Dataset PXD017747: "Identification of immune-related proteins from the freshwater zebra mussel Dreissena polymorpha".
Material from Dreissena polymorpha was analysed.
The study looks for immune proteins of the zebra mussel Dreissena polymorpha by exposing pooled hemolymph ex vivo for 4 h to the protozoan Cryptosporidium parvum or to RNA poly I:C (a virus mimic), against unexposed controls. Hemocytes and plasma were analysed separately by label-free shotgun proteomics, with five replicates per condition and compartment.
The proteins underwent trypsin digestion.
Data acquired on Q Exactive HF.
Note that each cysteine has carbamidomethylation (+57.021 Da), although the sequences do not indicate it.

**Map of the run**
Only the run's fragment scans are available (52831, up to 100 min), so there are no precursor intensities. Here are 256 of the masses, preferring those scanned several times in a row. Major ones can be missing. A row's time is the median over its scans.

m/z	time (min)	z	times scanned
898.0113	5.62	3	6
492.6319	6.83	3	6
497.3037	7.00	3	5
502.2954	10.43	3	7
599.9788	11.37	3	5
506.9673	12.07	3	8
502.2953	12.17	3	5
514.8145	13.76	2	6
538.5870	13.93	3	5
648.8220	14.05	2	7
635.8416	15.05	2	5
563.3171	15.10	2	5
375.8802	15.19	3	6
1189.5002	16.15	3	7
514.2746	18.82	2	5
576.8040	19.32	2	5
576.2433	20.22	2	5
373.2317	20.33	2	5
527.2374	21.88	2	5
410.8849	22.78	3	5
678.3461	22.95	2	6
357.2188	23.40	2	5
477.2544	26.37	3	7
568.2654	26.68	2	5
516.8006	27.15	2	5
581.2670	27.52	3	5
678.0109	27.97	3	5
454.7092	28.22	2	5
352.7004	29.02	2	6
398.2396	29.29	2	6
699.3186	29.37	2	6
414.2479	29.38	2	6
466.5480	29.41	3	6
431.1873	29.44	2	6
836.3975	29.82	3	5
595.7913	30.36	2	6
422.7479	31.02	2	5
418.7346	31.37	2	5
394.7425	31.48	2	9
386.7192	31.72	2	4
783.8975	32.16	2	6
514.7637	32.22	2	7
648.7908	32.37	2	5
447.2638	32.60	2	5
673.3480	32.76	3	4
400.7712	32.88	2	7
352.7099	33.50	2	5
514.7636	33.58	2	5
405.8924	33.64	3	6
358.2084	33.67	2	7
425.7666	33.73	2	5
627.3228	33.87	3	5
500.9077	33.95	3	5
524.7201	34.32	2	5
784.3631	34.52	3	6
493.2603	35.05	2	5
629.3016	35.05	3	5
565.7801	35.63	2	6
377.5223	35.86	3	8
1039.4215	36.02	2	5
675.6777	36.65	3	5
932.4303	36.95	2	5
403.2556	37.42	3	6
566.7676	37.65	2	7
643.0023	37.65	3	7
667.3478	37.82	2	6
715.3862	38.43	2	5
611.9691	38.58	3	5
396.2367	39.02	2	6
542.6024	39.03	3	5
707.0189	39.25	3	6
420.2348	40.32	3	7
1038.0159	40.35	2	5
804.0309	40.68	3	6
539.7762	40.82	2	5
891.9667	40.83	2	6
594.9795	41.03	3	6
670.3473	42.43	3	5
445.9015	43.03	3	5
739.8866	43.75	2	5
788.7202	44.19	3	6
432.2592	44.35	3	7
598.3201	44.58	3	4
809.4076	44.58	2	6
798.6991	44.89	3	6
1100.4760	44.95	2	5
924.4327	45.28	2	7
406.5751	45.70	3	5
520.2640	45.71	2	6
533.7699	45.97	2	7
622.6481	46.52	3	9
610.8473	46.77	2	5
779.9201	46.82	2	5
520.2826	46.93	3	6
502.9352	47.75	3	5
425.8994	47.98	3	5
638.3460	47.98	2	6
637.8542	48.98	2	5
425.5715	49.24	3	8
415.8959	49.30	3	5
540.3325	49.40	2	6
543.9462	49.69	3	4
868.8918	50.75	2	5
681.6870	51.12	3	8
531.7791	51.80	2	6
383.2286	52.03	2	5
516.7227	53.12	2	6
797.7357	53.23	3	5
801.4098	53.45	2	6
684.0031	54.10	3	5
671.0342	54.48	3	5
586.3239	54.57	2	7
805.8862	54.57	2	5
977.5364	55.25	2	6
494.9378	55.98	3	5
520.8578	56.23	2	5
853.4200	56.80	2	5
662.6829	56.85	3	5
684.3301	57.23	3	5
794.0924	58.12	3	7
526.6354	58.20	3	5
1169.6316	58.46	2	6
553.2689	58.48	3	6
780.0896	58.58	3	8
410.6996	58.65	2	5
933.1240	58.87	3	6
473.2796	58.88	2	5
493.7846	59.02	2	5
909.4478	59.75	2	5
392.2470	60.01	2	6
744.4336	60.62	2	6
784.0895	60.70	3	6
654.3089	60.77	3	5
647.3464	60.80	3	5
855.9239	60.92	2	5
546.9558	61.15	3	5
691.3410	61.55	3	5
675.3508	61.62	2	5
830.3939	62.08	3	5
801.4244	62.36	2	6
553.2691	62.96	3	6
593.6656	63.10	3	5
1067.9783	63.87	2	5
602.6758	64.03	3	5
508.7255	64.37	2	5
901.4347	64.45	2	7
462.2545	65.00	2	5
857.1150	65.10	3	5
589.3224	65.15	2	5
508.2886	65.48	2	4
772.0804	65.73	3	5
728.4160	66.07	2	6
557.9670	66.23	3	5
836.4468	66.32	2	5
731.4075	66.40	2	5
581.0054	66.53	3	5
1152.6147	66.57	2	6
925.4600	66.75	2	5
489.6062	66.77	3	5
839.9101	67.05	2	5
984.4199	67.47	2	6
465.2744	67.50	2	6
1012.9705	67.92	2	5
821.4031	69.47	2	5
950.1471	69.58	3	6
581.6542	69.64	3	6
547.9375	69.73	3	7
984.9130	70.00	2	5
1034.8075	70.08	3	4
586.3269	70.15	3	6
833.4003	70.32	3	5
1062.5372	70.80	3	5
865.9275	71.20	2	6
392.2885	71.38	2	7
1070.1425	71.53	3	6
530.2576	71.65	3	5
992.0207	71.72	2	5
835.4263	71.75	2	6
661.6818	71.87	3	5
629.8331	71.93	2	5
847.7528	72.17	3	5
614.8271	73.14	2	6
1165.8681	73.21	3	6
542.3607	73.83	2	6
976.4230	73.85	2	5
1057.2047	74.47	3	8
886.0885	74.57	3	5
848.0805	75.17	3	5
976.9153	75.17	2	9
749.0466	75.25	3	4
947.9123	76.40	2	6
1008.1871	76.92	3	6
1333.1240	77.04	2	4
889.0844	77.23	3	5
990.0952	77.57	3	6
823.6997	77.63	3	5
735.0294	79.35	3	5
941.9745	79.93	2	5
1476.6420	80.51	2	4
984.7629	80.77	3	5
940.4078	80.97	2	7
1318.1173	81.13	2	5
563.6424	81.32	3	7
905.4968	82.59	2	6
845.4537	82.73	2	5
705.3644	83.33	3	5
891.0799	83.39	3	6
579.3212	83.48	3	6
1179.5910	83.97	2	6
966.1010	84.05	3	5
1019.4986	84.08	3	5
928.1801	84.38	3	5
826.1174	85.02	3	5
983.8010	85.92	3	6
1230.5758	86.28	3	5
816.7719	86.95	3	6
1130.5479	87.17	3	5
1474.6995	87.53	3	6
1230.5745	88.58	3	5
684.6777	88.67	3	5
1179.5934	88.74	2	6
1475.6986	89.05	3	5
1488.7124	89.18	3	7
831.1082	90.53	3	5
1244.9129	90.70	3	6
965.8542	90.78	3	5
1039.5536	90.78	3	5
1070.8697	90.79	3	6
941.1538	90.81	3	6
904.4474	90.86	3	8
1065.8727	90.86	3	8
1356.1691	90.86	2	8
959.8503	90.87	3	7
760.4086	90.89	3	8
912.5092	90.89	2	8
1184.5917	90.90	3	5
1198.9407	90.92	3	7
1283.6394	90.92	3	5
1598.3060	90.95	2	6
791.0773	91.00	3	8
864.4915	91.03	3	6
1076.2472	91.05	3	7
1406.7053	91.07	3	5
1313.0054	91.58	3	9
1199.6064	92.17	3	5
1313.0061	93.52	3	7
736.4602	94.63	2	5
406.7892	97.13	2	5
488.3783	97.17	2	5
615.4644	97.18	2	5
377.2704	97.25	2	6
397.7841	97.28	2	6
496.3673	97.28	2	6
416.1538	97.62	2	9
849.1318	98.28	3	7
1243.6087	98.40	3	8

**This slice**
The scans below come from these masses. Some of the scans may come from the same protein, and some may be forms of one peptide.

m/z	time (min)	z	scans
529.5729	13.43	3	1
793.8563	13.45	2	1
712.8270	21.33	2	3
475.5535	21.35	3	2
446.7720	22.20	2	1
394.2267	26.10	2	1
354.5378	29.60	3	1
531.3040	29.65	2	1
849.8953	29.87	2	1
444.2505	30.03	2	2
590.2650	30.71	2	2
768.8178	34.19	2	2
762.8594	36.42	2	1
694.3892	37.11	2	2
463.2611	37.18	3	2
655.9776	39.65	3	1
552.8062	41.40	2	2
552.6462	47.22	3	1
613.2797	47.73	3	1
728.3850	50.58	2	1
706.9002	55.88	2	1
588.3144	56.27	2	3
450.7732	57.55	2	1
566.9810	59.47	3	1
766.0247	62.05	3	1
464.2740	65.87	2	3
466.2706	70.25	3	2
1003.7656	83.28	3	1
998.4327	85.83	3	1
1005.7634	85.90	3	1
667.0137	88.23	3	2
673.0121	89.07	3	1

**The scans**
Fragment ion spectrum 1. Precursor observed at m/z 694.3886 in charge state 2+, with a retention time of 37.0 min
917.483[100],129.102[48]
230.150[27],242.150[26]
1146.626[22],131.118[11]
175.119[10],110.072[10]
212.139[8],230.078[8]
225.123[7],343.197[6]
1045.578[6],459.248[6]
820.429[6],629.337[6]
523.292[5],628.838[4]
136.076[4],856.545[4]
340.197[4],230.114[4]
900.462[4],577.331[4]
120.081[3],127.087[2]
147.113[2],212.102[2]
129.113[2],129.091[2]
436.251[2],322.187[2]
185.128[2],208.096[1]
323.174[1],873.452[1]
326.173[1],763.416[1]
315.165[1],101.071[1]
Leading candidate: IQTKPGWSTTLR
Conf.: high, 99%
Other possibilities: none in contention
Ions assigned:
immonium Q: 101.071
immonium R: 129.113
y1: 175.119
internal QT-H2O: 212.102
internal TK-H2O: 212.139
b2-NH3: 225.123
internal QT: 230.114
internal TK: 230.150
b2: 242.150
b3-NH3: 326.173
b3: 343.197
y8 2+: 459.248
y9 2+: 523.292
y5: 577.331
y11-H2O 2+: 628.838
y11-NH3 2+: 629.337
y6: 763.416
y7: 820.429
y8-NH3: 900.462
y8: 917.483
y9: 1045.578
y10: 1146.626

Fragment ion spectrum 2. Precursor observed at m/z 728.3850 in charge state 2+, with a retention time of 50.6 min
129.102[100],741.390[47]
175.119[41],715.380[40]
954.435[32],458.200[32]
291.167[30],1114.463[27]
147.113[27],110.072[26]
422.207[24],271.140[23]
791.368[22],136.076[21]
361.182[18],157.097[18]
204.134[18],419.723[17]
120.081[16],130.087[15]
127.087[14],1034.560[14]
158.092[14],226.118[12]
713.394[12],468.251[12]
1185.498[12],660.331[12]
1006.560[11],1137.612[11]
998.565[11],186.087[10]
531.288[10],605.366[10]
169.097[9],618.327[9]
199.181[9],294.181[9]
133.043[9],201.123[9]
Leading candidate: EGRN(+0.98)GILPPVMSGK
Conf.: high, 98%
Other possibilities: none in contention
Ions assigned:
y1-H2O: 129.102
y1-NH3: 130.087
y1: 147.113
y2: 204.134
y3: 291.167
internal PPV: 294.181
b8 2+: 419.723
y4: 422.207
b4: 458.200
b9 2+: 468.251
y6: 618.327
a7: 713.394
y7: 715.380
b7: 741.390
y10: 998.565
b10: 1034.560

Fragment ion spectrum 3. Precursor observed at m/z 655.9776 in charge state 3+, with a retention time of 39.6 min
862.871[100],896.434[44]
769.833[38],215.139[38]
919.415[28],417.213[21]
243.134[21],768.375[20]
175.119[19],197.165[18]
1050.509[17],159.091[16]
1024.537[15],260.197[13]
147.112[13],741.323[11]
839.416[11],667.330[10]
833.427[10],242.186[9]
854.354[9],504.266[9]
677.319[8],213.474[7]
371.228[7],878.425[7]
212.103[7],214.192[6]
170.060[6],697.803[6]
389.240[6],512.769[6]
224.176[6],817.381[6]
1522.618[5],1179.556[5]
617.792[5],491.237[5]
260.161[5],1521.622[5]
Leading candidate: KIWGSCTNADRWGCVR
Conf.: high, 99%
Other possibilities: none in contention
Ions assigned:
immonium W: 159.091
y1: 175.119
a2: 214.192
b2-H2O: 224.176
b2: 242.186
y6 2+: 417.213
y4: 491.237
y10 2+: 617.792
y5: 677.319
y11 2+: 697.803
y12 2+: 741.323
y13 2+: 769.833
y6: 833.427
y14-NH3 2+: 854.354
y14 2+: 862.871
y15 2+: 919.415
y13-NH3: 1521.622
y13-NH3 isotope: 1522.618

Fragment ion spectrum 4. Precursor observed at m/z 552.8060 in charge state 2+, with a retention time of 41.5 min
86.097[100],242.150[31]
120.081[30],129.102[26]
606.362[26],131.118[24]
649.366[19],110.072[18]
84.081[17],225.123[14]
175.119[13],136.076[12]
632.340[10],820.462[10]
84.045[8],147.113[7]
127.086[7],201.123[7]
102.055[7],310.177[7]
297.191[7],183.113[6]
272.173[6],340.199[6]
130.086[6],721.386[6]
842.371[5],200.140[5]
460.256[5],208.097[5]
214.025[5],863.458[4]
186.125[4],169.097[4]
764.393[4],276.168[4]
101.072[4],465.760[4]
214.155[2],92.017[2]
Leading candidate: IQVDPAK(+43.01)YK
Conf.: fairly high, 90%
Other possibilities: none in contention
Ions assigned:
immonium Q-NH3: 84.045
immonium K-NH3: 84.081
immonium L/I: 86.097
immonium Q: 101.072
y1-H2O: 129.102
y1-NH3: 130.086
immonium Y: 136.076
y1: 147.113
internal PA: 169.097
a2: 214.155
b2-NH3: 225.123
b2: 242.150
y2: 310.177
internal PAK(+43.01): 340.199
y5-NH3: 632.340
y5: 649.366
y6: 764.393
y7: 863.458

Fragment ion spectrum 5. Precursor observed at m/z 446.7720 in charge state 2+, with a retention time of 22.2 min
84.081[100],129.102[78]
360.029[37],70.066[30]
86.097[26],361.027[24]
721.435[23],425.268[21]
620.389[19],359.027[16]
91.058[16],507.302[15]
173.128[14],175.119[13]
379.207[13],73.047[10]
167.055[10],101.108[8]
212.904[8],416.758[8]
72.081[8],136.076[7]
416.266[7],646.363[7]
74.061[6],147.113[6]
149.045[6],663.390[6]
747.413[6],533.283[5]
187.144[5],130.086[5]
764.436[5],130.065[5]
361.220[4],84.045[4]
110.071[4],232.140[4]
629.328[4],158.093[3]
Leading candidate: unidentified

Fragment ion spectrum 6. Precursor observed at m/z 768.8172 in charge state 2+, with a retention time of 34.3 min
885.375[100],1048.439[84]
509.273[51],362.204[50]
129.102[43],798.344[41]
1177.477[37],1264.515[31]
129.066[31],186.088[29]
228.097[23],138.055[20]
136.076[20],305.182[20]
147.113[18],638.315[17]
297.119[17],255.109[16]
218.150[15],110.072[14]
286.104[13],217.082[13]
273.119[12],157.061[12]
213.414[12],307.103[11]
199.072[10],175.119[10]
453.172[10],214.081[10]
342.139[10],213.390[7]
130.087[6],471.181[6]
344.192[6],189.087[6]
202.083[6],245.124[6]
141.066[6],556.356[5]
Leading candidate: AGGSSEYSCEFGSAK
Conf.: high, 99%
Other possibilities: none in contention
Ions assigned:
b2: 129.066
y1-H2O: 129.102
y1-NH3: 130.087
immonium Y: 136.076
y1: 147.113
b3: 186.088
internal SE-CO: 189.087
internal SE-H2O: 199.072
internal GGS: 202.083
internal SE: 217.082
y2: 218.150
a4: 245.124
b4-H2O: 255.109
b4: 273.119
y3: 305.182
b5-H2O: 342.139
y4-H2O: 344.192
y4: 362.204
b6-H2O: 471.181
y5: 509.273
y6: 638.315
y7: 798.344
y8: 885.375
y9: 1048.439
y10: 1177.477
y11: 1264.515

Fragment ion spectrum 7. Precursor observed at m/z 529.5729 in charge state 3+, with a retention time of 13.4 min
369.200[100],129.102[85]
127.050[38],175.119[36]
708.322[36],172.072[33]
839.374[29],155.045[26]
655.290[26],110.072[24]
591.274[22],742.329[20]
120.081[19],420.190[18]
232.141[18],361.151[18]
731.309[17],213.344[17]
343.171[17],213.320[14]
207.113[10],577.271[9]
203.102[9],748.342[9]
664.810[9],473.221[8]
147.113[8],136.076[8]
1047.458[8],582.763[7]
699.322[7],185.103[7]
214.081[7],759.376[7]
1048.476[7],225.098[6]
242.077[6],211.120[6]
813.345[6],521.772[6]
Leading candidate: GNSFARDPSGNDHGR
Conf.: high, 99%
Other possibilities: none in contention
Ions assigned:
immonium H: 110.072
immonium F: 120.081
b2-NH3: 155.045
b2: 172.072
y1: 175.119
y3 2+: 185.103
y2: 232.141
b3-NH3: 242.077
internal ARD: 343.171
y3: 369.200
y8 2+: 420.190
y11-NH3 2+: 582.763
y11 2+: 591.274
y6: 655.290
y12 2+: 664.810
y13-H2O 2+: 699.322
y13 2+: 708.322
b7-NH3: 731.309
y7: 742.329
b7: 748.342
y8: 839.374

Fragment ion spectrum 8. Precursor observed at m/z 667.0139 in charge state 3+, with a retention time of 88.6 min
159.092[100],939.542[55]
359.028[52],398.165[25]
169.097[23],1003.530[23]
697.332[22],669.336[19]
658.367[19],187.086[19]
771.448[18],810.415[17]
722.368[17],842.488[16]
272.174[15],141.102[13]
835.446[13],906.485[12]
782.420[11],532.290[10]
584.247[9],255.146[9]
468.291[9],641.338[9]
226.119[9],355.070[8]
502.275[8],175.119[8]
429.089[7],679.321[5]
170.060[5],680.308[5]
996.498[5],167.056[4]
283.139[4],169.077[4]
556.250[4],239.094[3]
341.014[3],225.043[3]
Leading candidate: IPQGDWIWPAIW(+3.99)M(+15.99)LPR
Conf.: fairly high, 90%
Other possibilities: none in contention
Ions assigned:
internal PA-CO: 141.102
immonium W: 159.092
internal PA: 169.097
y1: 175.119
internal PQ: 226.119
y2-NH3: 255.146
y2: 272.174
internal PQG: 283.139
internal PQGD: 398.165
y4-CH4SO: 468.291
y8 2+: 502.275
y4: 532.290
internal PQGDW: 584.247
y5-CH4SO: 658.367
a6: 669.336
b6-H2O: 679.321
b6-NH3: 680.308
b6: 697.332
y5: 722.368
y6-CH4SO: 771.448
a7: 782.420
b7: 810.415
y6: 835.446
y7-CH4SO: 842.488
y7: 906.485
y8-CH4SO: 939.542
b8: 996.498
y8: 1003.530

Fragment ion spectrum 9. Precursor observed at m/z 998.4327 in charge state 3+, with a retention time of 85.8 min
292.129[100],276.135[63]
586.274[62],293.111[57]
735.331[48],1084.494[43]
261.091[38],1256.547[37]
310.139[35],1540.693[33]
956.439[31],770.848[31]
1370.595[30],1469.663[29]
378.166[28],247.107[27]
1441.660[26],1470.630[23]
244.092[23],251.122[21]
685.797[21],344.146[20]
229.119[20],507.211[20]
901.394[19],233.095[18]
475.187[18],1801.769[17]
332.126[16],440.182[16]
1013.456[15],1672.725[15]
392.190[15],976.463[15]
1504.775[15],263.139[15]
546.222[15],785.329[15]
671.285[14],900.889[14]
Leading candidate: NEWRPSWQGDNVAMEVDYVEMFQY
Conf.: fairly high, 90%
Other possibilities: none in contention
Ions assigned:
internal EV: 229.119
internal ME-CO: 233.095
b2: 244.092
internal ME: 261.091
internal YV: 263.139
internal FQ: 276.135
y2-H2O: 292.129
y2-NH3: 293.111
y2: 310.139
internal AME: 332.126
internal EVD: 344.146
internal VDY: 378.166
y3-NH3: 440.182
internal MEVD: 475.187
internal EVDY: 507.211
b4: 586.274
b11 2+: 685.797
b12 2+: 735.331
b13 2+: 770.848
b15 2+: 900.889
b15 2+ isotope: 901.394
b7: 956.439
b8: 1084.494
b10: 1256.547
b11: 1370.595
a12: 1441.660
b12: 1469.663
b13: 1540.693

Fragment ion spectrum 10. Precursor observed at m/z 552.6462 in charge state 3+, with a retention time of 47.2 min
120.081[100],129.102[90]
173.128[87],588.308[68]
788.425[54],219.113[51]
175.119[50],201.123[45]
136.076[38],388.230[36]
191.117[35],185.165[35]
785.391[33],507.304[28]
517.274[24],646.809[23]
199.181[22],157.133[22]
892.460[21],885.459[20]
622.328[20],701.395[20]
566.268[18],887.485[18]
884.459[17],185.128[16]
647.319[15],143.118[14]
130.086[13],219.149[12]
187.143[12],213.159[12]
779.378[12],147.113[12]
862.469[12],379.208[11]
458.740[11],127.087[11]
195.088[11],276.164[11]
Leading candidate: SLVHGFKVSIAEGGVR
Conf.: high, 99%
Other possibilities: none in contention
Ions assigned:
immonium F: 120.081
internal IA-CO: 157.133
a2: 173.128
y1: 175.119
internal IA: 185.128
internal LV-CO: 185.165
internal HG: 195.088
b2: 201.123
internal LV: 213.159
y4: 388.230
y5: 517.274
y6: 588.308
y7: 701.395
y8: 788.425
y9: 887.485

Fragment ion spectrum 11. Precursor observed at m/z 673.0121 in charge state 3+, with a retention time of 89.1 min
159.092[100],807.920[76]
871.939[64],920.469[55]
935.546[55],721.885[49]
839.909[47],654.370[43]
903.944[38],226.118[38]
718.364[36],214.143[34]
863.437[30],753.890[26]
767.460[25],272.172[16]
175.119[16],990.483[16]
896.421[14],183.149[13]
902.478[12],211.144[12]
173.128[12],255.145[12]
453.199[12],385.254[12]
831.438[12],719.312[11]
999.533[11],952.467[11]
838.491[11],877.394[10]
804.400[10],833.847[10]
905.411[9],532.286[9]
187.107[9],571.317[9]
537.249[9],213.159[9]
Against scan 8, the neutral mass is about 17.99 Da heavier. Shared peaks include scan 8's y1, y2 and y4.
Leading candidate: IPQGDWIWPAIWM(+15.99)LPR with a sodium ion in place of a proton (+21.982 Da); the site is not settled
Conf.: fairly high, 90%
Other possibilities: none in contention
Ions assigned:
immonium W: 159.092
y1: 175.119
a2: 183.149
b2: 211.144
y2-NH3: 255.145
y2: 272.172
y3: 385.254
y4: 532.286
y5-CH4SO: 654.370
y5: 718.364
b6: 719.312
y6: 831.438
y7-CH4SO: 838.491
y13 2+: 839.909
y14-CH4SO 2+: 871.939
y7: 902.478
y14 2+: 903.944
y15-CH4SO 2+: 920.469
y8-CH4SO: 935.546
y15 2+: 952.467
y8: 999.533

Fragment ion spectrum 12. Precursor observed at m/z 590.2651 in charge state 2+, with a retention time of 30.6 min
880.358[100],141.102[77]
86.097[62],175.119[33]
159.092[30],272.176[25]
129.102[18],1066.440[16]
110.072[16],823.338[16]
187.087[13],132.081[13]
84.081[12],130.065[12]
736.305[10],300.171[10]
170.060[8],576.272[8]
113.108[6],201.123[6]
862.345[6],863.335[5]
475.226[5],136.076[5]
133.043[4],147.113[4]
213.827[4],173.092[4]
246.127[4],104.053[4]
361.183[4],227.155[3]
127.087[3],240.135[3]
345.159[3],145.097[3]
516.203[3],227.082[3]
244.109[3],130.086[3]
Leading candidate: IWGSCTNADR
Conf.: high, 99%
Other possibilities: none in contention
Ions assigned:
immonium L/I: 86.097
immonium C(cam): 133.043
immonium W: 159.092
y1: 175.119
internal WG: 244.109
a2: 272.176
b2: 300.171
y3: 361.183
y4: 475.226
y5: 576.272
y6: 736.305
y7: 823.338
y8-H2O: 862.345
y8-NH3: 863.335
y8: 880.358
y9: 1066.440

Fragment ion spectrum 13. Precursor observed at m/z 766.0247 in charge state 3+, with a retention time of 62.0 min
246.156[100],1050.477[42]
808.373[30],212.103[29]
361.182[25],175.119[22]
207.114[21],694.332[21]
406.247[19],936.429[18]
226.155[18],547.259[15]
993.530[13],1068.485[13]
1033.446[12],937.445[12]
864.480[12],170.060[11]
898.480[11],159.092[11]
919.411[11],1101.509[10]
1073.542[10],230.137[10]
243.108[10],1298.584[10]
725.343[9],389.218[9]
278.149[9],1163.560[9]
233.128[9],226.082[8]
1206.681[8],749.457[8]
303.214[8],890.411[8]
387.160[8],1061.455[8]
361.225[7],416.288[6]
Leading candidate: KPYW(+31.99)NNSPNINQNFWDAR
Conf.: low, 45%
Other possibilities: anything else (low, 55%)
Ions assigned:
immonium W: 159.092
y1: 175.119
internal PN: 212.103
b2: 226.155
internal NQ: 243.108
y2: 246.156
y3: 361.182
a3: 361.225
b3: 389.218
y4: 547.259
y5: 694.332
y6: 808.373
y7-NH3: 919.411
y7: 936.429
y8-NH3: 1033.446
y8: 1050.477
y9: 1163.560

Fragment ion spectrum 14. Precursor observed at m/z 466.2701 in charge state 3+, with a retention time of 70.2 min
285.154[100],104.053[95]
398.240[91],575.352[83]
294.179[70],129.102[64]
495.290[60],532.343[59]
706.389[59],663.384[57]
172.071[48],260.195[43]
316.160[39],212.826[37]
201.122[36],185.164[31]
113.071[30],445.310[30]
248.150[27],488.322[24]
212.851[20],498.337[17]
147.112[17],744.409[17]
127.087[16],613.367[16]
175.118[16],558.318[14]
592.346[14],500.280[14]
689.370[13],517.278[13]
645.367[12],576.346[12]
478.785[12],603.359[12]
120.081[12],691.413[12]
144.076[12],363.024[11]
Leading candidate: NGILPPVMSGK(+43.01)LK
Conf.: fairly high, 85%
Other possibilities: anything else (very low, 15%)
Ions assigned:
immonium M: 104.053
y1-H2O: 129.102
a2: 144.076
y1: 147.112
b2: 172.071
y2: 260.195
b3: 285.154
internal PPV: 294.179
internal SGK(+43.01): 316.160
b4: 398.240
y4: 488.322
b5: 495.290
y9 2+: 500.280
y5-NH3: 558.318
y5: 575.352
b6: 592.346
y11 2+: 613.367
y6-NH3: 689.370
b7: 691.413
y6: 706.389

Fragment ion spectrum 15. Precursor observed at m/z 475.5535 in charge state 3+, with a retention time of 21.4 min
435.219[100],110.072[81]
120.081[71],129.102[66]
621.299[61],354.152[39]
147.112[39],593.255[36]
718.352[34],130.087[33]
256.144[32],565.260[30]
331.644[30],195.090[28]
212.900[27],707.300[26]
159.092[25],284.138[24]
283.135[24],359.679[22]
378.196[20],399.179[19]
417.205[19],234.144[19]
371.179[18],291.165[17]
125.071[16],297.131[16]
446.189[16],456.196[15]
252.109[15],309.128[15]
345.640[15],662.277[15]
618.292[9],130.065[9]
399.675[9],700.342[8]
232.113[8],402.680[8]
Leading candidate: GGFHGHNPWGSGSK
Conf.: high, 99%
Other possibilities: none in contention
Ions assigned:
immonium H: 110.072
immonium F: 120.081
y1-H2O: 129.102
y1-NH3: 130.087
y1: 147.112
immonium W: 159.092
y2: 234.144
internal HN: 252.109
internal PW-CO: 256.144
internal PW: 284.138
y3: 291.165
b6 2+: 297.131
internal GHN: 309.128
b7-NH3 2+: 345.640
b7 2+: 354.152
y7 2+: 359.679
a4: 371.179
y4: 378.196
b4: 399.179
b8 2+: 402.680
y5-H2O: 417.205
y5: 435.219
internal HGHN: 446.189
b5: 456.196
a6: 565.260
b6: 593.255
y6: 621.299
y7-H2O: 700.342
b7: 707.300
y7: 718.352

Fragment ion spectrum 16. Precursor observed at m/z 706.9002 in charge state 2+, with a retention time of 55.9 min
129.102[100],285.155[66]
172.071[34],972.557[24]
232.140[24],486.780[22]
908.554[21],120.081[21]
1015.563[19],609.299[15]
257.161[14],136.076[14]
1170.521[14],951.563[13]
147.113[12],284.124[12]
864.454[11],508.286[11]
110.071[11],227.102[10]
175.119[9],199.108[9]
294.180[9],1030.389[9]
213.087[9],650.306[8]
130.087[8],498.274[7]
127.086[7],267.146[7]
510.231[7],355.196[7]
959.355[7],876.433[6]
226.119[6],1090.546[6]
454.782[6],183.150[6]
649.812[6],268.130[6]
Leading candidate: NGILPPVM(+15.99)SGK(+43.01)LK
Conf.: very low, 35%
Other possibilities: anything else (medium, 65%)
Ions assigned:
y1-H2O: 129.102
y1-NH3: 130.087
y1: 147.113
b2: 172.071
a3: 257.161
b3-H2O: 267.146
b3-NH3: 268.130
b3: 285.155
internal PPV: 294.180
y9 2+: 508.286
y9-CH4SO: 951.563
y9: 1015.563

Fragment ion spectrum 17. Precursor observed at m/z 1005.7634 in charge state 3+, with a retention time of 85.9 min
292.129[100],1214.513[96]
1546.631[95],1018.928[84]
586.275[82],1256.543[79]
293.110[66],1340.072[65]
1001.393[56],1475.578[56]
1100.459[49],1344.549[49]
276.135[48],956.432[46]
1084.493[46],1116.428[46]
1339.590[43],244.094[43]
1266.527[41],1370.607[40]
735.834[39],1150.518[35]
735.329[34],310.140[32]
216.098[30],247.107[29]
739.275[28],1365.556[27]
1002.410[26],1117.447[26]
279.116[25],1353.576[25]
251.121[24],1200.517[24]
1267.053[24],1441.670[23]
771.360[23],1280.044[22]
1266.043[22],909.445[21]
Against scan 9, the neutral mass is about 21.99 Da heavier. Shared peaks include scan 9's b2, b4, b7, b8, b10, b11, b12 2+ and y2.
Leading candidate: NEWRPSWQGDNVAMEVDYVEMFQY with a sodium ion in place of a proton (+21.982 Da) (unlocalised)
Conf.: fairly high, 90%
Other possibilities: none in contention
Ions assigned:
a2: 216.098
b2: 244.094
internal MF-CO: 251.121
internal FQ: 276.135
internal MF: 279.116
y2-H2O: 292.129
y2-NH3: 293.110
y2: 310.140
b4: 586.275
b12 2+: 735.329
b12 2+ isotope: 735.834
b7: 956.432
b17 2+: 1018.928
b8: 1084.493
b18 2+: 1100.459
y8: 1116.428
b20 2+: 1214.513
b10: 1256.543
b21 2+: 1280.044
y10: 1344.549
b22 2+: 1353.576
b11: 1370.607
y11: 1475.578
y12: 1546.631

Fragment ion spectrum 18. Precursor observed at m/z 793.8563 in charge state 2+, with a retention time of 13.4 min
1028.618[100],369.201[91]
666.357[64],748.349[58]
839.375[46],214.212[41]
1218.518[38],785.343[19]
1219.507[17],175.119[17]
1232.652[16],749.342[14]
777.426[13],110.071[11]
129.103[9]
The same neutral mass as scan 7, in a different charge state and at about the same time. The peaks in common include scan 7's b7, y1, y3 and y8.
Leading candidate: GNSFARDPSGNDHGR
Conf.: low, 60%
Other possibilities: anything else (low, 40%)
Ions assigned:
immonium H: 110.071
y1: 175.119
y3: 369.201
b7: 748.349
precursor-NH3 2+: 785.343
y8: 839.375
b12: 1218.518

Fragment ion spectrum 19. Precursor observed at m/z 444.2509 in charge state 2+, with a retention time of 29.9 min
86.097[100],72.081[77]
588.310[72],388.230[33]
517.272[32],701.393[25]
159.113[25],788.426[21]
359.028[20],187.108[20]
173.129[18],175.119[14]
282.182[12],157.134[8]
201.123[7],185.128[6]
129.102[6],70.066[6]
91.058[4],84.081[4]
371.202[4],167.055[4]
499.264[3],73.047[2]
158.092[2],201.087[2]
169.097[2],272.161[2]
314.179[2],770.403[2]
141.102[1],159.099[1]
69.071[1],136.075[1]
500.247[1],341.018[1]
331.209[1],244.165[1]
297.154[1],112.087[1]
Against scan 10, this peptide measures about 768.43 Da lighter. The peaks in common include scan 10's y1, y4, y5, y6, y7 and y8.
Leading candidate: VSIAEGGVR
Conf.: high, 99%
Other possibilities: none in contention
Ions assigned:
immonium V: 72.081
immonium L/I: 86.097
immonium R-NH3: 112.087
internal IA-CO: 157.134
y1-NH3: 158.092
a2: 159.113
b2-H2O: 169.097
internal SI-CO: 173.129
y1: 175.119
internal IA: 185.128
b2: 187.108
internal AE: 201.087
internal SI: 201.123
internal SIA: 272.161
b3-H2O: 282.182
y3-NH3: 314.179
y3: 331.209
y4-NH3: 371.202
y4: 388.230
y5-H2O: 499.264
y5-NH3: 500.247
y5: 517.272
y6: 588.310
y7: 701.393
y8: 788.426

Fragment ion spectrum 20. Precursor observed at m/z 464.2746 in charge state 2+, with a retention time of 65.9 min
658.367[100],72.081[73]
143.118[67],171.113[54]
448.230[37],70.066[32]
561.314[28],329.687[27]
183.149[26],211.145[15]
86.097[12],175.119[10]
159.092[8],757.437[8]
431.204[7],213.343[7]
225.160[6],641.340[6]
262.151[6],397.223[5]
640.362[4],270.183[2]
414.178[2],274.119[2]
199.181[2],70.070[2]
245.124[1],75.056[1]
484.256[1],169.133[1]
Leading candidate: GIVPLWSR
Conf.: high, 99%
Other possibilities: none in contention
Ions assigned:
immonium P: 70.066
immonium V: 72.081
immonium L/I: 86.097
a2: 143.118
immonium W: 159.092
b2: 171.113
y1: 175.119
internal PL-CO: 183.149
internal PL: 211.145
y2-NH3: 245.124
y2: 262.151
b3: 270.183
internal WS: 274.119
y5 2+: 329.687
internal PLW: 397.223
y3-NH3: 431.204
y3: 448.230
internal PLWS: 484.256
y4: 561.314
y5-H2O: 640.362
y5-NH3: 641.340
y5: 658.367
y6: 757.437

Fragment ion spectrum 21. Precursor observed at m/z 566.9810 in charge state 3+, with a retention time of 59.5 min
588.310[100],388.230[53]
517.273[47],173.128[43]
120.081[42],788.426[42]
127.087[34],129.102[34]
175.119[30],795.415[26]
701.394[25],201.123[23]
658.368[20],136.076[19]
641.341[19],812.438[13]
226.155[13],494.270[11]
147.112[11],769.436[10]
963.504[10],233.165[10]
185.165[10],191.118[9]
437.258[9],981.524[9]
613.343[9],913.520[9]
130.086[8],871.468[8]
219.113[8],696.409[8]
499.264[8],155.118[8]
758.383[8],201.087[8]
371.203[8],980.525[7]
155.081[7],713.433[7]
Relative to scan 10, the neutral mass is about 43.00 Da heavier. Recurring here: scan 10's b2, y1, y4, y5, y6, y7 and y8.
Leading candidate: SLVHGFK(+43.01)VSIAEGGVR
Conf.: fairly high, 90%
Other possibilities: none in contention
Ions assigned:
immonium F: 120.081
a2: 173.128
y1: 175.119
internal AE: 201.087
b2: 201.123
y4-NH3: 371.203
y4: 388.230
b5: 494.270
y5-H2O: 499.264
y5: 517.273
y6: 588.310
a6: 613.343
b6: 641.341
y7: 701.394
y8: 788.426
b7-NH3: 795.415
b7: 812.438
b9-H2O: 980.525
b9-NH3: 981.524

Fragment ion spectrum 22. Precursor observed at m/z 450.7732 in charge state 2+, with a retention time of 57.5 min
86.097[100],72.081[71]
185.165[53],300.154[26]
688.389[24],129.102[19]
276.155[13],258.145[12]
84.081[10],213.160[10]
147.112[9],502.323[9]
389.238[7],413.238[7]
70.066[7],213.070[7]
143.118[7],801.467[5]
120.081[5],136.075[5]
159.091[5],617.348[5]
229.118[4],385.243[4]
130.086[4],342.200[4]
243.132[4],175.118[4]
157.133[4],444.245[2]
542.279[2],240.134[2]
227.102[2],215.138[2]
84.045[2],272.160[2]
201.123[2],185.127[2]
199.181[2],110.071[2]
Leading candidate: VLADLLEK
Conf.: high, 99%
Other possibilities: none in contention
Ions assigned:
immonium V: 72.081
immonium E-H2O: 84.045
immonium K-NH3: 84.081
immonium L/I: 86.097
y1-H2O: 129.102
y1-NH3: 130.086
y1: 147.112
internal LA-CO: 157.133
internal LA: 185.127
a2: 185.165
internal DL-CO: 201.123
b2: 213.160
internal LE-CO: 215.138
internal DL: 229.118
internal LE: 243.132
y2-H2O: 258.145
y2: 276.155
internal LAD: 300.154
internal DLL: 342.200
y3: 389.238
internal LADL: 413.238
y4: 502.323
y5: 617.348
y6: 688.389
y7: 801.467

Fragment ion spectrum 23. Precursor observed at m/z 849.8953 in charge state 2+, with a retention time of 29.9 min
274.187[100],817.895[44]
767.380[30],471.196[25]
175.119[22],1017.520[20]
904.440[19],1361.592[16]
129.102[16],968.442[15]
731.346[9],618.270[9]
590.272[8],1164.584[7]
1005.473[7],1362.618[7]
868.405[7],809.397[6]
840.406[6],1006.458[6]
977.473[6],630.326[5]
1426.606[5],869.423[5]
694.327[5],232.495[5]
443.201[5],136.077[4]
Leading candidate: FGEHFLHHGTM(+15.99)DVR
Conf.: high, 99%
Other possibilities: none in contention
Ions assigned:
y1: 175.119
y2: 274.187
a4: 443.201
b4: 471.196
a5: 590.272
b5: 618.270
y6: 694.327
b6: 731.346
y7-CH4SO: 767.380
precursor-CH4SO 2+: 817.895
b7: 868.405
y8-CH4SO: 904.440
y8: 968.442
a8: 977.473
b8: 1005.473
y9-CH4SO: 1017.520
y10-CH4SO: 1164.584

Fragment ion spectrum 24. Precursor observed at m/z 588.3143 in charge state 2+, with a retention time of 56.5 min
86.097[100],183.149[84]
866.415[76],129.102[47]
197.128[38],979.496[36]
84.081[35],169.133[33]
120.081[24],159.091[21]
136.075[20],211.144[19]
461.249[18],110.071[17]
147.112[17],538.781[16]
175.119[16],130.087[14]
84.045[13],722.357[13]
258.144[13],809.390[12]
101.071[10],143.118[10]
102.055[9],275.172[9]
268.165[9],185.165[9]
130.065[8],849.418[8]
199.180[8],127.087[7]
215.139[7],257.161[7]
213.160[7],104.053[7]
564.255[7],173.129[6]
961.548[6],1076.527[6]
Leading candidate: VPIGSGGFWQK
Conf.: high, 99%
Other possibilities: none in contention
Ions assigned:
immonium Q-NH3: 84.045
immonium K-NH3: 84.081
immonium L/I: 86.097
immonium Q: 101.071
immonium F: 120.081
y1-H2O: 129.102
y1-NH3: 130.087
y1: 147.112
immonium W: 159.091
a2: 169.133
internal PI-CO: 183.149
b2: 197.128
internal PI: 211.144
y2-H2O: 257.161
y2-NH3: 258.144
internal PIG: 268.165
y2: 275.172
y3: 461.249
y10 2+: 538.781
y6: 722.357
y7: 809.390
y8: 866.415
y9: 979.496

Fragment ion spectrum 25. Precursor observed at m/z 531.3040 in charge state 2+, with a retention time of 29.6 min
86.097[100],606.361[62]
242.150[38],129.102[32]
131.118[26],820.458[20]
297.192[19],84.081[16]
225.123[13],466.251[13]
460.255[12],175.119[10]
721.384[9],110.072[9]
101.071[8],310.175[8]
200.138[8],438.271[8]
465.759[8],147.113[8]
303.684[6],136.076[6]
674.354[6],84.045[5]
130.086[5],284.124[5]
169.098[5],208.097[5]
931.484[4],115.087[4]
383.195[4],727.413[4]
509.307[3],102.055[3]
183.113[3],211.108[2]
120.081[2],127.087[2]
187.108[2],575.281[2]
Relative to scan 4, the neutral mass is about 43.00 Da lighter. Shared peaks include that scan's b2, y1 and y2. Shifted by that mass: scan 4's y5 to 606.361, y6 to 721.384, y7 to 820.458.
Leading candidate: IQVDPAKYK
Conf.: high, 99%
Other possibilities: none in contention
Ions assigned:
immonium Q-NH3: 84.045
immonium K-NH3: 84.081
immonium L/I: 86.097
immonium Q: 101.071
y1-H2O: 129.102
y1-NH3: 130.086
immonium Y: 136.076
y1: 147.113
internal PA: 169.098
internal AK: 200.138
b2-NH3: 225.123
b2: 242.150
internal DPA: 284.124
internal PAK: 297.192
y5 2+: 303.684
y2: 310.175
internal VDPA: 383.195
y3: 438.271
internal PAKY: 460.255
y8-H2O 2+: 465.759
y8-NH3 2+: 466.251
y4: 509.307
y5: 606.361
y6: 721.384
y7: 820.458
y8-NH3: 931.484

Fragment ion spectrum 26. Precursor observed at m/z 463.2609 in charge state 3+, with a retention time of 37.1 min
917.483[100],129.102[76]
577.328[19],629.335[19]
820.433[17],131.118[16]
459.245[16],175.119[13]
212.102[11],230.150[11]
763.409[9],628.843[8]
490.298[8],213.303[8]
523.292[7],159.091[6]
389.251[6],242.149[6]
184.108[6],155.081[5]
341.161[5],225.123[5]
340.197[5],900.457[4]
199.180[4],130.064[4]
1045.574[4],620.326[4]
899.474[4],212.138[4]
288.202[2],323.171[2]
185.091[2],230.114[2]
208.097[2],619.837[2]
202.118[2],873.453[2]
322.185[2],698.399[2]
The same neutral mass as scan 1, at another charge and at about the same time. The peaks in common include scan 1's y1, y5, y6, y7, y8, y8 2+, y9 and y9 2+.
Leading candidate: IQTKPGWSTTLR
Conf.: high, 99%
Other possibilities: none in contention
Ions assigned:
internal PG: 155.081
immonium W: 159.091
y1: 175.119
internal QT-CO: 202.118
internal QT-H2O: 212.102
internal TK-H2O: 212.138
b2-NH3: 225.123
internal QT: 230.114
internal TK: 230.150
b2: 242.149
y2: 288.202
internal PGW: 341.161
y3: 389.251
y8 2+: 459.245
y4: 490.298
y9 2+: 523.292
y5: 577.328
y11-H2O 2+: 628.843
y11-NH3 2+: 629.335
y6: 763.409
y7: 820.433
y8-H2O: 899.474
y8-NH3: 900.457
y8: 917.483
y9: 1045.574

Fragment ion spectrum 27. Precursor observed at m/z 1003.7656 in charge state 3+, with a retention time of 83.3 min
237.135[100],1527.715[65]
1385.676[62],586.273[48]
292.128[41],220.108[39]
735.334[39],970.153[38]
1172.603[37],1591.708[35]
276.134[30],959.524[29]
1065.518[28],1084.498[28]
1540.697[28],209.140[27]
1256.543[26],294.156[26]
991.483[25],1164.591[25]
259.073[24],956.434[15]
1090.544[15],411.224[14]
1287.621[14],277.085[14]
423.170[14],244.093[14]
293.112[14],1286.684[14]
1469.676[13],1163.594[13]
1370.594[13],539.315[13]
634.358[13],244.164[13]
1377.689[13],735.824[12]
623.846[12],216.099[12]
Leading candidate: NEWRPSWQGDNVAM(+15.99)EVDYVEMFQY
Conf.: low, 45%
Other possibilities: NEWRPSWQGDNVAMEVDYVEM(+15.99)FQY (low, 45%)
These differ only in where the modification sits.
Ions assigned for the leading candidate:
a2: 216.099
b2: 244.093
y2-H2O: 292.128
y2-NH3: 293.112
b4: 586.273
b12 2+: 735.334
b7: 956.434
b8: 1084.498
b10: 1256.543
b11: 1370.594
b12: 1469.676
b13: 1540.697

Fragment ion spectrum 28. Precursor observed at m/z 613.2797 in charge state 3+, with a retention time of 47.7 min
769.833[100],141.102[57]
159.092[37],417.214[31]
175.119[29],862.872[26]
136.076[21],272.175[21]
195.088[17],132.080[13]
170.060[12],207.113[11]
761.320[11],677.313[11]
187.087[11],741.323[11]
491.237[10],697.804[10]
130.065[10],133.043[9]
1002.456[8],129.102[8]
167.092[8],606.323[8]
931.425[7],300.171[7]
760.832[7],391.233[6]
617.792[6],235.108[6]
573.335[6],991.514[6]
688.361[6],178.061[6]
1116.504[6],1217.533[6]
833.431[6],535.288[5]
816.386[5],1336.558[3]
Compared with scan 3, this peptide measures about 128.09 Da lighter. Recurring here: scan 3's y4, y5, y6 2+, y10 2+, y11 2+, y12 2+, y13 2+ and y14 2+.
Leading candidate: IWGSCTNADRWGCVR
Conf.: high, 99%
Other possibilities: none in contention
Ions assigned:
immonium C(cam): 133.043
immonium W: 159.092
y1: 175.119
a2: 272.175
b2: 300.171
y6 2+: 417.214
y4: 491.237
y10 2+: 617.792
y5: 677.313
y11 2+: 697.804
y12 2+: 741.323
y13-H2O 2+: 760.832
y13-NH3 2+: 761.320
y13 2+: 769.833
y6-NH3: 816.386
y14 2+: 862.872
y7-NH3: 931.425
y8-NH3: 1002.456
y9-NH3: 1116.504

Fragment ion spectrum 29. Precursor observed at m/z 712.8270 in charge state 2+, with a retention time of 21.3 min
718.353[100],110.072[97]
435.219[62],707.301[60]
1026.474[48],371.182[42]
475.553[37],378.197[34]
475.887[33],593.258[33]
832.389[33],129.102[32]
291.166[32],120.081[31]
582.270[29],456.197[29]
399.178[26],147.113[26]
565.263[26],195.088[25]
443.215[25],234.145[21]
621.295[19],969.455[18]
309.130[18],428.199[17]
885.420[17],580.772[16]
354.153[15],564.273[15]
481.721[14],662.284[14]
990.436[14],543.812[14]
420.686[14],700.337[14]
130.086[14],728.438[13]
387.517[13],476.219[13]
The same neutral mass as scan 15, at another charge and at about the same time. The peaks in common include that scan's b7 2+, y1, y2, y3, y4, y5, y6 and y7.
Leading candidate: GGFHGHNPWGSGSK
Conf.: high, 99%
Other possibilities: none in contention
Ions assigned:
immonium H: 110.072
immonium F: 120.081
y1-H2O: 129.102
y1-NH3: 130.086
y1: 147.113
internal HG: 195.088
y2: 234.145
y3: 291.166
internal GHN: 309.130
b7 2+: 354.153
a4: 371.182
y4: 378.197
b4: 399.178
y5: 435.219
b5: 456.197
y9-H2O 2+: 476.219
a6: 565.263
y11 2+: 582.270
b6: 593.258
y6: 621.295
y7-H2O: 700.337
b7: 707.301
y7: 718.353
y8: 832.389
y9: 969.455
b9: 990.436
y10: 1026.474

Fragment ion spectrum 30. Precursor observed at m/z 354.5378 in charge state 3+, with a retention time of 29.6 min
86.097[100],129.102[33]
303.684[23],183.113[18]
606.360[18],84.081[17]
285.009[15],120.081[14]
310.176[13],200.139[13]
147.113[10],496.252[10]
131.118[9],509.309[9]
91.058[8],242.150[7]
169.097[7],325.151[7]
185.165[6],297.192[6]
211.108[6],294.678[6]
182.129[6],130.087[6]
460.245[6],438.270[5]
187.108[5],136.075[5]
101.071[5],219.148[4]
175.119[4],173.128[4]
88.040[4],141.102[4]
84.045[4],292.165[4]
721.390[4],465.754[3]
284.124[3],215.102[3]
Same neutral mass as scan 25, at another charge and at about the same time. Shared peaks include scan 25's b2, y1, y2, y3, y4, y5, y5 2+ and y6.
Leading candidate: IQVDPAKYK
Conf.: high, 99%
Other possibilities: none in contention
Ions assigned:
immonium Q-NH3: 84.045
immonium K-NH3: 84.081
immonium L/I: 86.097
immonium D: 88.040
immonium Q: 101.071
y1-H2O: 129.102
y1-NH3: 130.087
immonium Y: 136.075
internal PA-CO: 141.102
y1: 147.113
internal PA: 169.097
internal VD-CO: 187.108
internal AK: 200.139
internal VD: 215.102
b2: 242.150
internal DPA: 284.124
y2-H2O: 292.165
internal PAK: 297.192
y5 2+: 303.684
y2: 310.176
y3: 438.270
y8-H2O 2+: 465.754
y4: 509.309
y5: 606.360
y6: 721.390

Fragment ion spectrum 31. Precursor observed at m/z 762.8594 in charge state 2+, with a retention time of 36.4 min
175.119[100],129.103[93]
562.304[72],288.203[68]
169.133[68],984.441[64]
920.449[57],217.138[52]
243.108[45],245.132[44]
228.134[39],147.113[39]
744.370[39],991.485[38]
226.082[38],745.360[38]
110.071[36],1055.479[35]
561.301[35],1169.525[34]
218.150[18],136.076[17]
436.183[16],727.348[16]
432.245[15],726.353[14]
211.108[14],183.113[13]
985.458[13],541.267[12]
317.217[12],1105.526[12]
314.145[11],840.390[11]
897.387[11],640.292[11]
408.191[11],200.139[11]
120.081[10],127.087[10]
Leading candidate: LNQNAGSNFM(+15.99)DVAK
Conf.: high, 99%
Other possibilities: none in contention
Ions assigned:
immonium F: 120.081
y1-H2O: 129.103
y1: 147.113
a2: 200.139
b2-NH3: 211.108
y2: 218.150
b2: 228.134
internal NAG: 243.108
internal QNA: 314.145
y3: 317.217
y4: 432.245
b5: 541.267
y12-H2O 2+: 640.292
y6: 726.353
y7: 840.390
y9-CH4SO: 920.449
y9: 984.441
y10-CH4SO: 991.485
y10: 1055.479
y11-CH4SO: 1105.526
y11: 1169.525

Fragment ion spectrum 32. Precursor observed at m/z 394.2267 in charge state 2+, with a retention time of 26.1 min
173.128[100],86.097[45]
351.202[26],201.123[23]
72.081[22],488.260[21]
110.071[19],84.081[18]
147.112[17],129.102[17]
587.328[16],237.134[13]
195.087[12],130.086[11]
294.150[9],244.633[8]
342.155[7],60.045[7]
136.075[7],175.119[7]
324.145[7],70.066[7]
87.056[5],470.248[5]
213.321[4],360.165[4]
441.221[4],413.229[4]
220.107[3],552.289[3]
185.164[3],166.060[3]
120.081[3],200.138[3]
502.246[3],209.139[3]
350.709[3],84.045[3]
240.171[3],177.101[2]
Leading candidate: SLVHGFK
Conf.: high, 99%
Other possibilities: none in contention
Ions assigned:
a1: 60.045
immonium V: 72.081
immonium K-NH3: 84.081
immonium L/I: 86.097
immonium H: 110.071
immonium F: 120.081
y1-H2O: 129.102
y1-NH3: 130.086
y1: 147.112
a2: 173.128
internal HG: 195.087
b2: 201.123
internal VH-CO: 209.139
internal VH: 237.134
y4 2+: 244.633
internal HGF: 342.155
y6 2+: 350.709
y3: 351.202
internal VHGF: 441.221
y4-H2O: 470.248
y4: 488.260
y5: 587.328

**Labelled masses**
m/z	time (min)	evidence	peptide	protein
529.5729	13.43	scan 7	GNSFARDPSGNDHGR	GH16 domain-containing protein (A0A9D4DRI8)
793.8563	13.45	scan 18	GNSFARDPSGNDHGR (uncertain)	GH16 domain-containing protein (A0A9D4DRI8), if the peptide is right
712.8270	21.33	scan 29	GGFHGHNPWGSGSK	GH16 domain-containing protein (A0A9D4DRI8)
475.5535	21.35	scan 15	GGFHGHNPWGSGSK	GH16 domain-containing protein (A0A9D4DRI8)
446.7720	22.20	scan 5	no label	-
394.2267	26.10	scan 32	SLVHGFK	Phosphate carrier protein, mitochondrial (A0A9D4MIA6)
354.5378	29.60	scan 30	IQVDPAKYK	Phosphate carrier protein, mitochondrial (A0A9D4MIA6)
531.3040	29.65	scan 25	IQVDPAKYK	Phosphate carrier protein, mitochondrial (A0A9D4MIA6)
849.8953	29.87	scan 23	FGEHFLHHGTM(+15.99)DVR	GH16 domain-containing protein (A0A9D4DRI8)
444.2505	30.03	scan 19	VSIAEGGVR	Phosphate carrier protein, mitochondrial (A0A9D4MIA6)
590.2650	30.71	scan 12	IWGSCTNADR	GH16 domain-containing protein (A0A9D4DRI8)
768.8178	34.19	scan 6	AGGSSEYSCEFGSAK	Phosphate carrier protein, mitochondrial (A0A9D4MIA6)
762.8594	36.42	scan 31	LNQNAGSNFM(+15.99)DVAK	a variant or close relative of Phosphate carrier protein, mitochondrial (A0A9D4MIA6)
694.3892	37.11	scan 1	IQTKPGWSTTLR	Phosphate carrier protein, mitochondrial (A0A9D4MIA6)
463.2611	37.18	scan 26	IQTKPGWSTTLR	Phosphate carrier protein, mitochondrial (A0A9D4MIA6)
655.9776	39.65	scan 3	KIWGSCTNADRWGCVR	GH16 domain-containing protein (A0A9D4DRI8)
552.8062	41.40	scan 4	IQVDPAK(+43.01)YK	Phosphate carrier protein, mitochondrial (A0A9D4MIA6)
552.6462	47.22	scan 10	SLVHGFKVSIAEGGVR	Phosphate carrier protein, mitochondrial (A0A9D4MIA6)
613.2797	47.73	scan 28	IWGSCTNADRWGCVR	GH16 domain-containing protein (A0A9D4DRI8)
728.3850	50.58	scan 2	EGRN(+0.98)GILPPVMSGK	GH16 domain-containing protein (A0A9D4DRI8)
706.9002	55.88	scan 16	NGILPPVM(+15.99)SGK(+43.01)LK (only a guess)	GH16 domain-containing protein (A0A9D4DRI8), if the peptide is right
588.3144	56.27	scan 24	VPIGSGGFWQK	GH16 domain-containing protein (A0A9D4DRI8)
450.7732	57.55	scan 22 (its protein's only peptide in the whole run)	VLADLLEK	Choline transporter-like protein (A0A9D4F5J5) (rests on one peptide)
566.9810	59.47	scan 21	SLVHGFK(+43.01)VSIAEGGVR	Phosphate carrier protein, mitochondrial (A0A9D4MIA6)
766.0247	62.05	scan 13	KPYW(+31.99)NNSPNINQNFWDAR (only a guess)	GH16 domain-containing protein (A0A9D4DRI8), if the peptide is right
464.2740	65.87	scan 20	GIVPLWSR	Phosphate carrier protein, mitochondrial (A0A9D4MIA6)
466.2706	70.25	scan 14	NGILPPVMSGK(+43.01)LK	GH16 domain-containing protein (A0A9D4DRI8)
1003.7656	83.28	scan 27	NEWRPSWQGDNVAM(+15.99)EVDYVEMFQY (site uncertain)	GH16 domain-containing protein (A0A9D4DRI8)
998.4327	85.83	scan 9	NEWRPSWQGDNVAMEVDYVEMFQY	GH16 domain-containing protein (A0A9D4DRI8)
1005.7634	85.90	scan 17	NEWRPSWQGDNVAMEVDYVEMFQY and a sodium ion in place of a proton (+21.982 Da), position not fixed by the fragments	GH16 domain-containing protein (A0A9D4DRI8)
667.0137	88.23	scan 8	IPQGDWIWPAIW(+3.99)M(+15.99)LPR	GH16 domain-containing protein (A0A9D4DRI8)
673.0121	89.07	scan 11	IPQGDWIWPAIWM(+15.99)LPR + a sodium ion in place of a proton (+21.982 Da) (site open)	GH16 domain-containing protein (A0A9D4DRI8)

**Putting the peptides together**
- Scans 1, 4, 6, 10, 19, 20, 21, 25, 26, 30, 31 and 32: 8 peptides of Phosphate carrier protein, mitochondrial (DPMN_000466, A0A9D4MIA6) or of its close relatives.
- Scans 2, 3, 7, 8, 9, 11, 12, 14, 15, 17, 23, 24, 27, 28 and 29: 11 peptides of GH16 domain-containing protein (DPMN_188878, A0A9D4DRI8). These scans cover residues 207-252, 268-283, 303-317, 375-399 and 450-473 of its 473 residues. Scans 13, 16 and 18 may belong here too.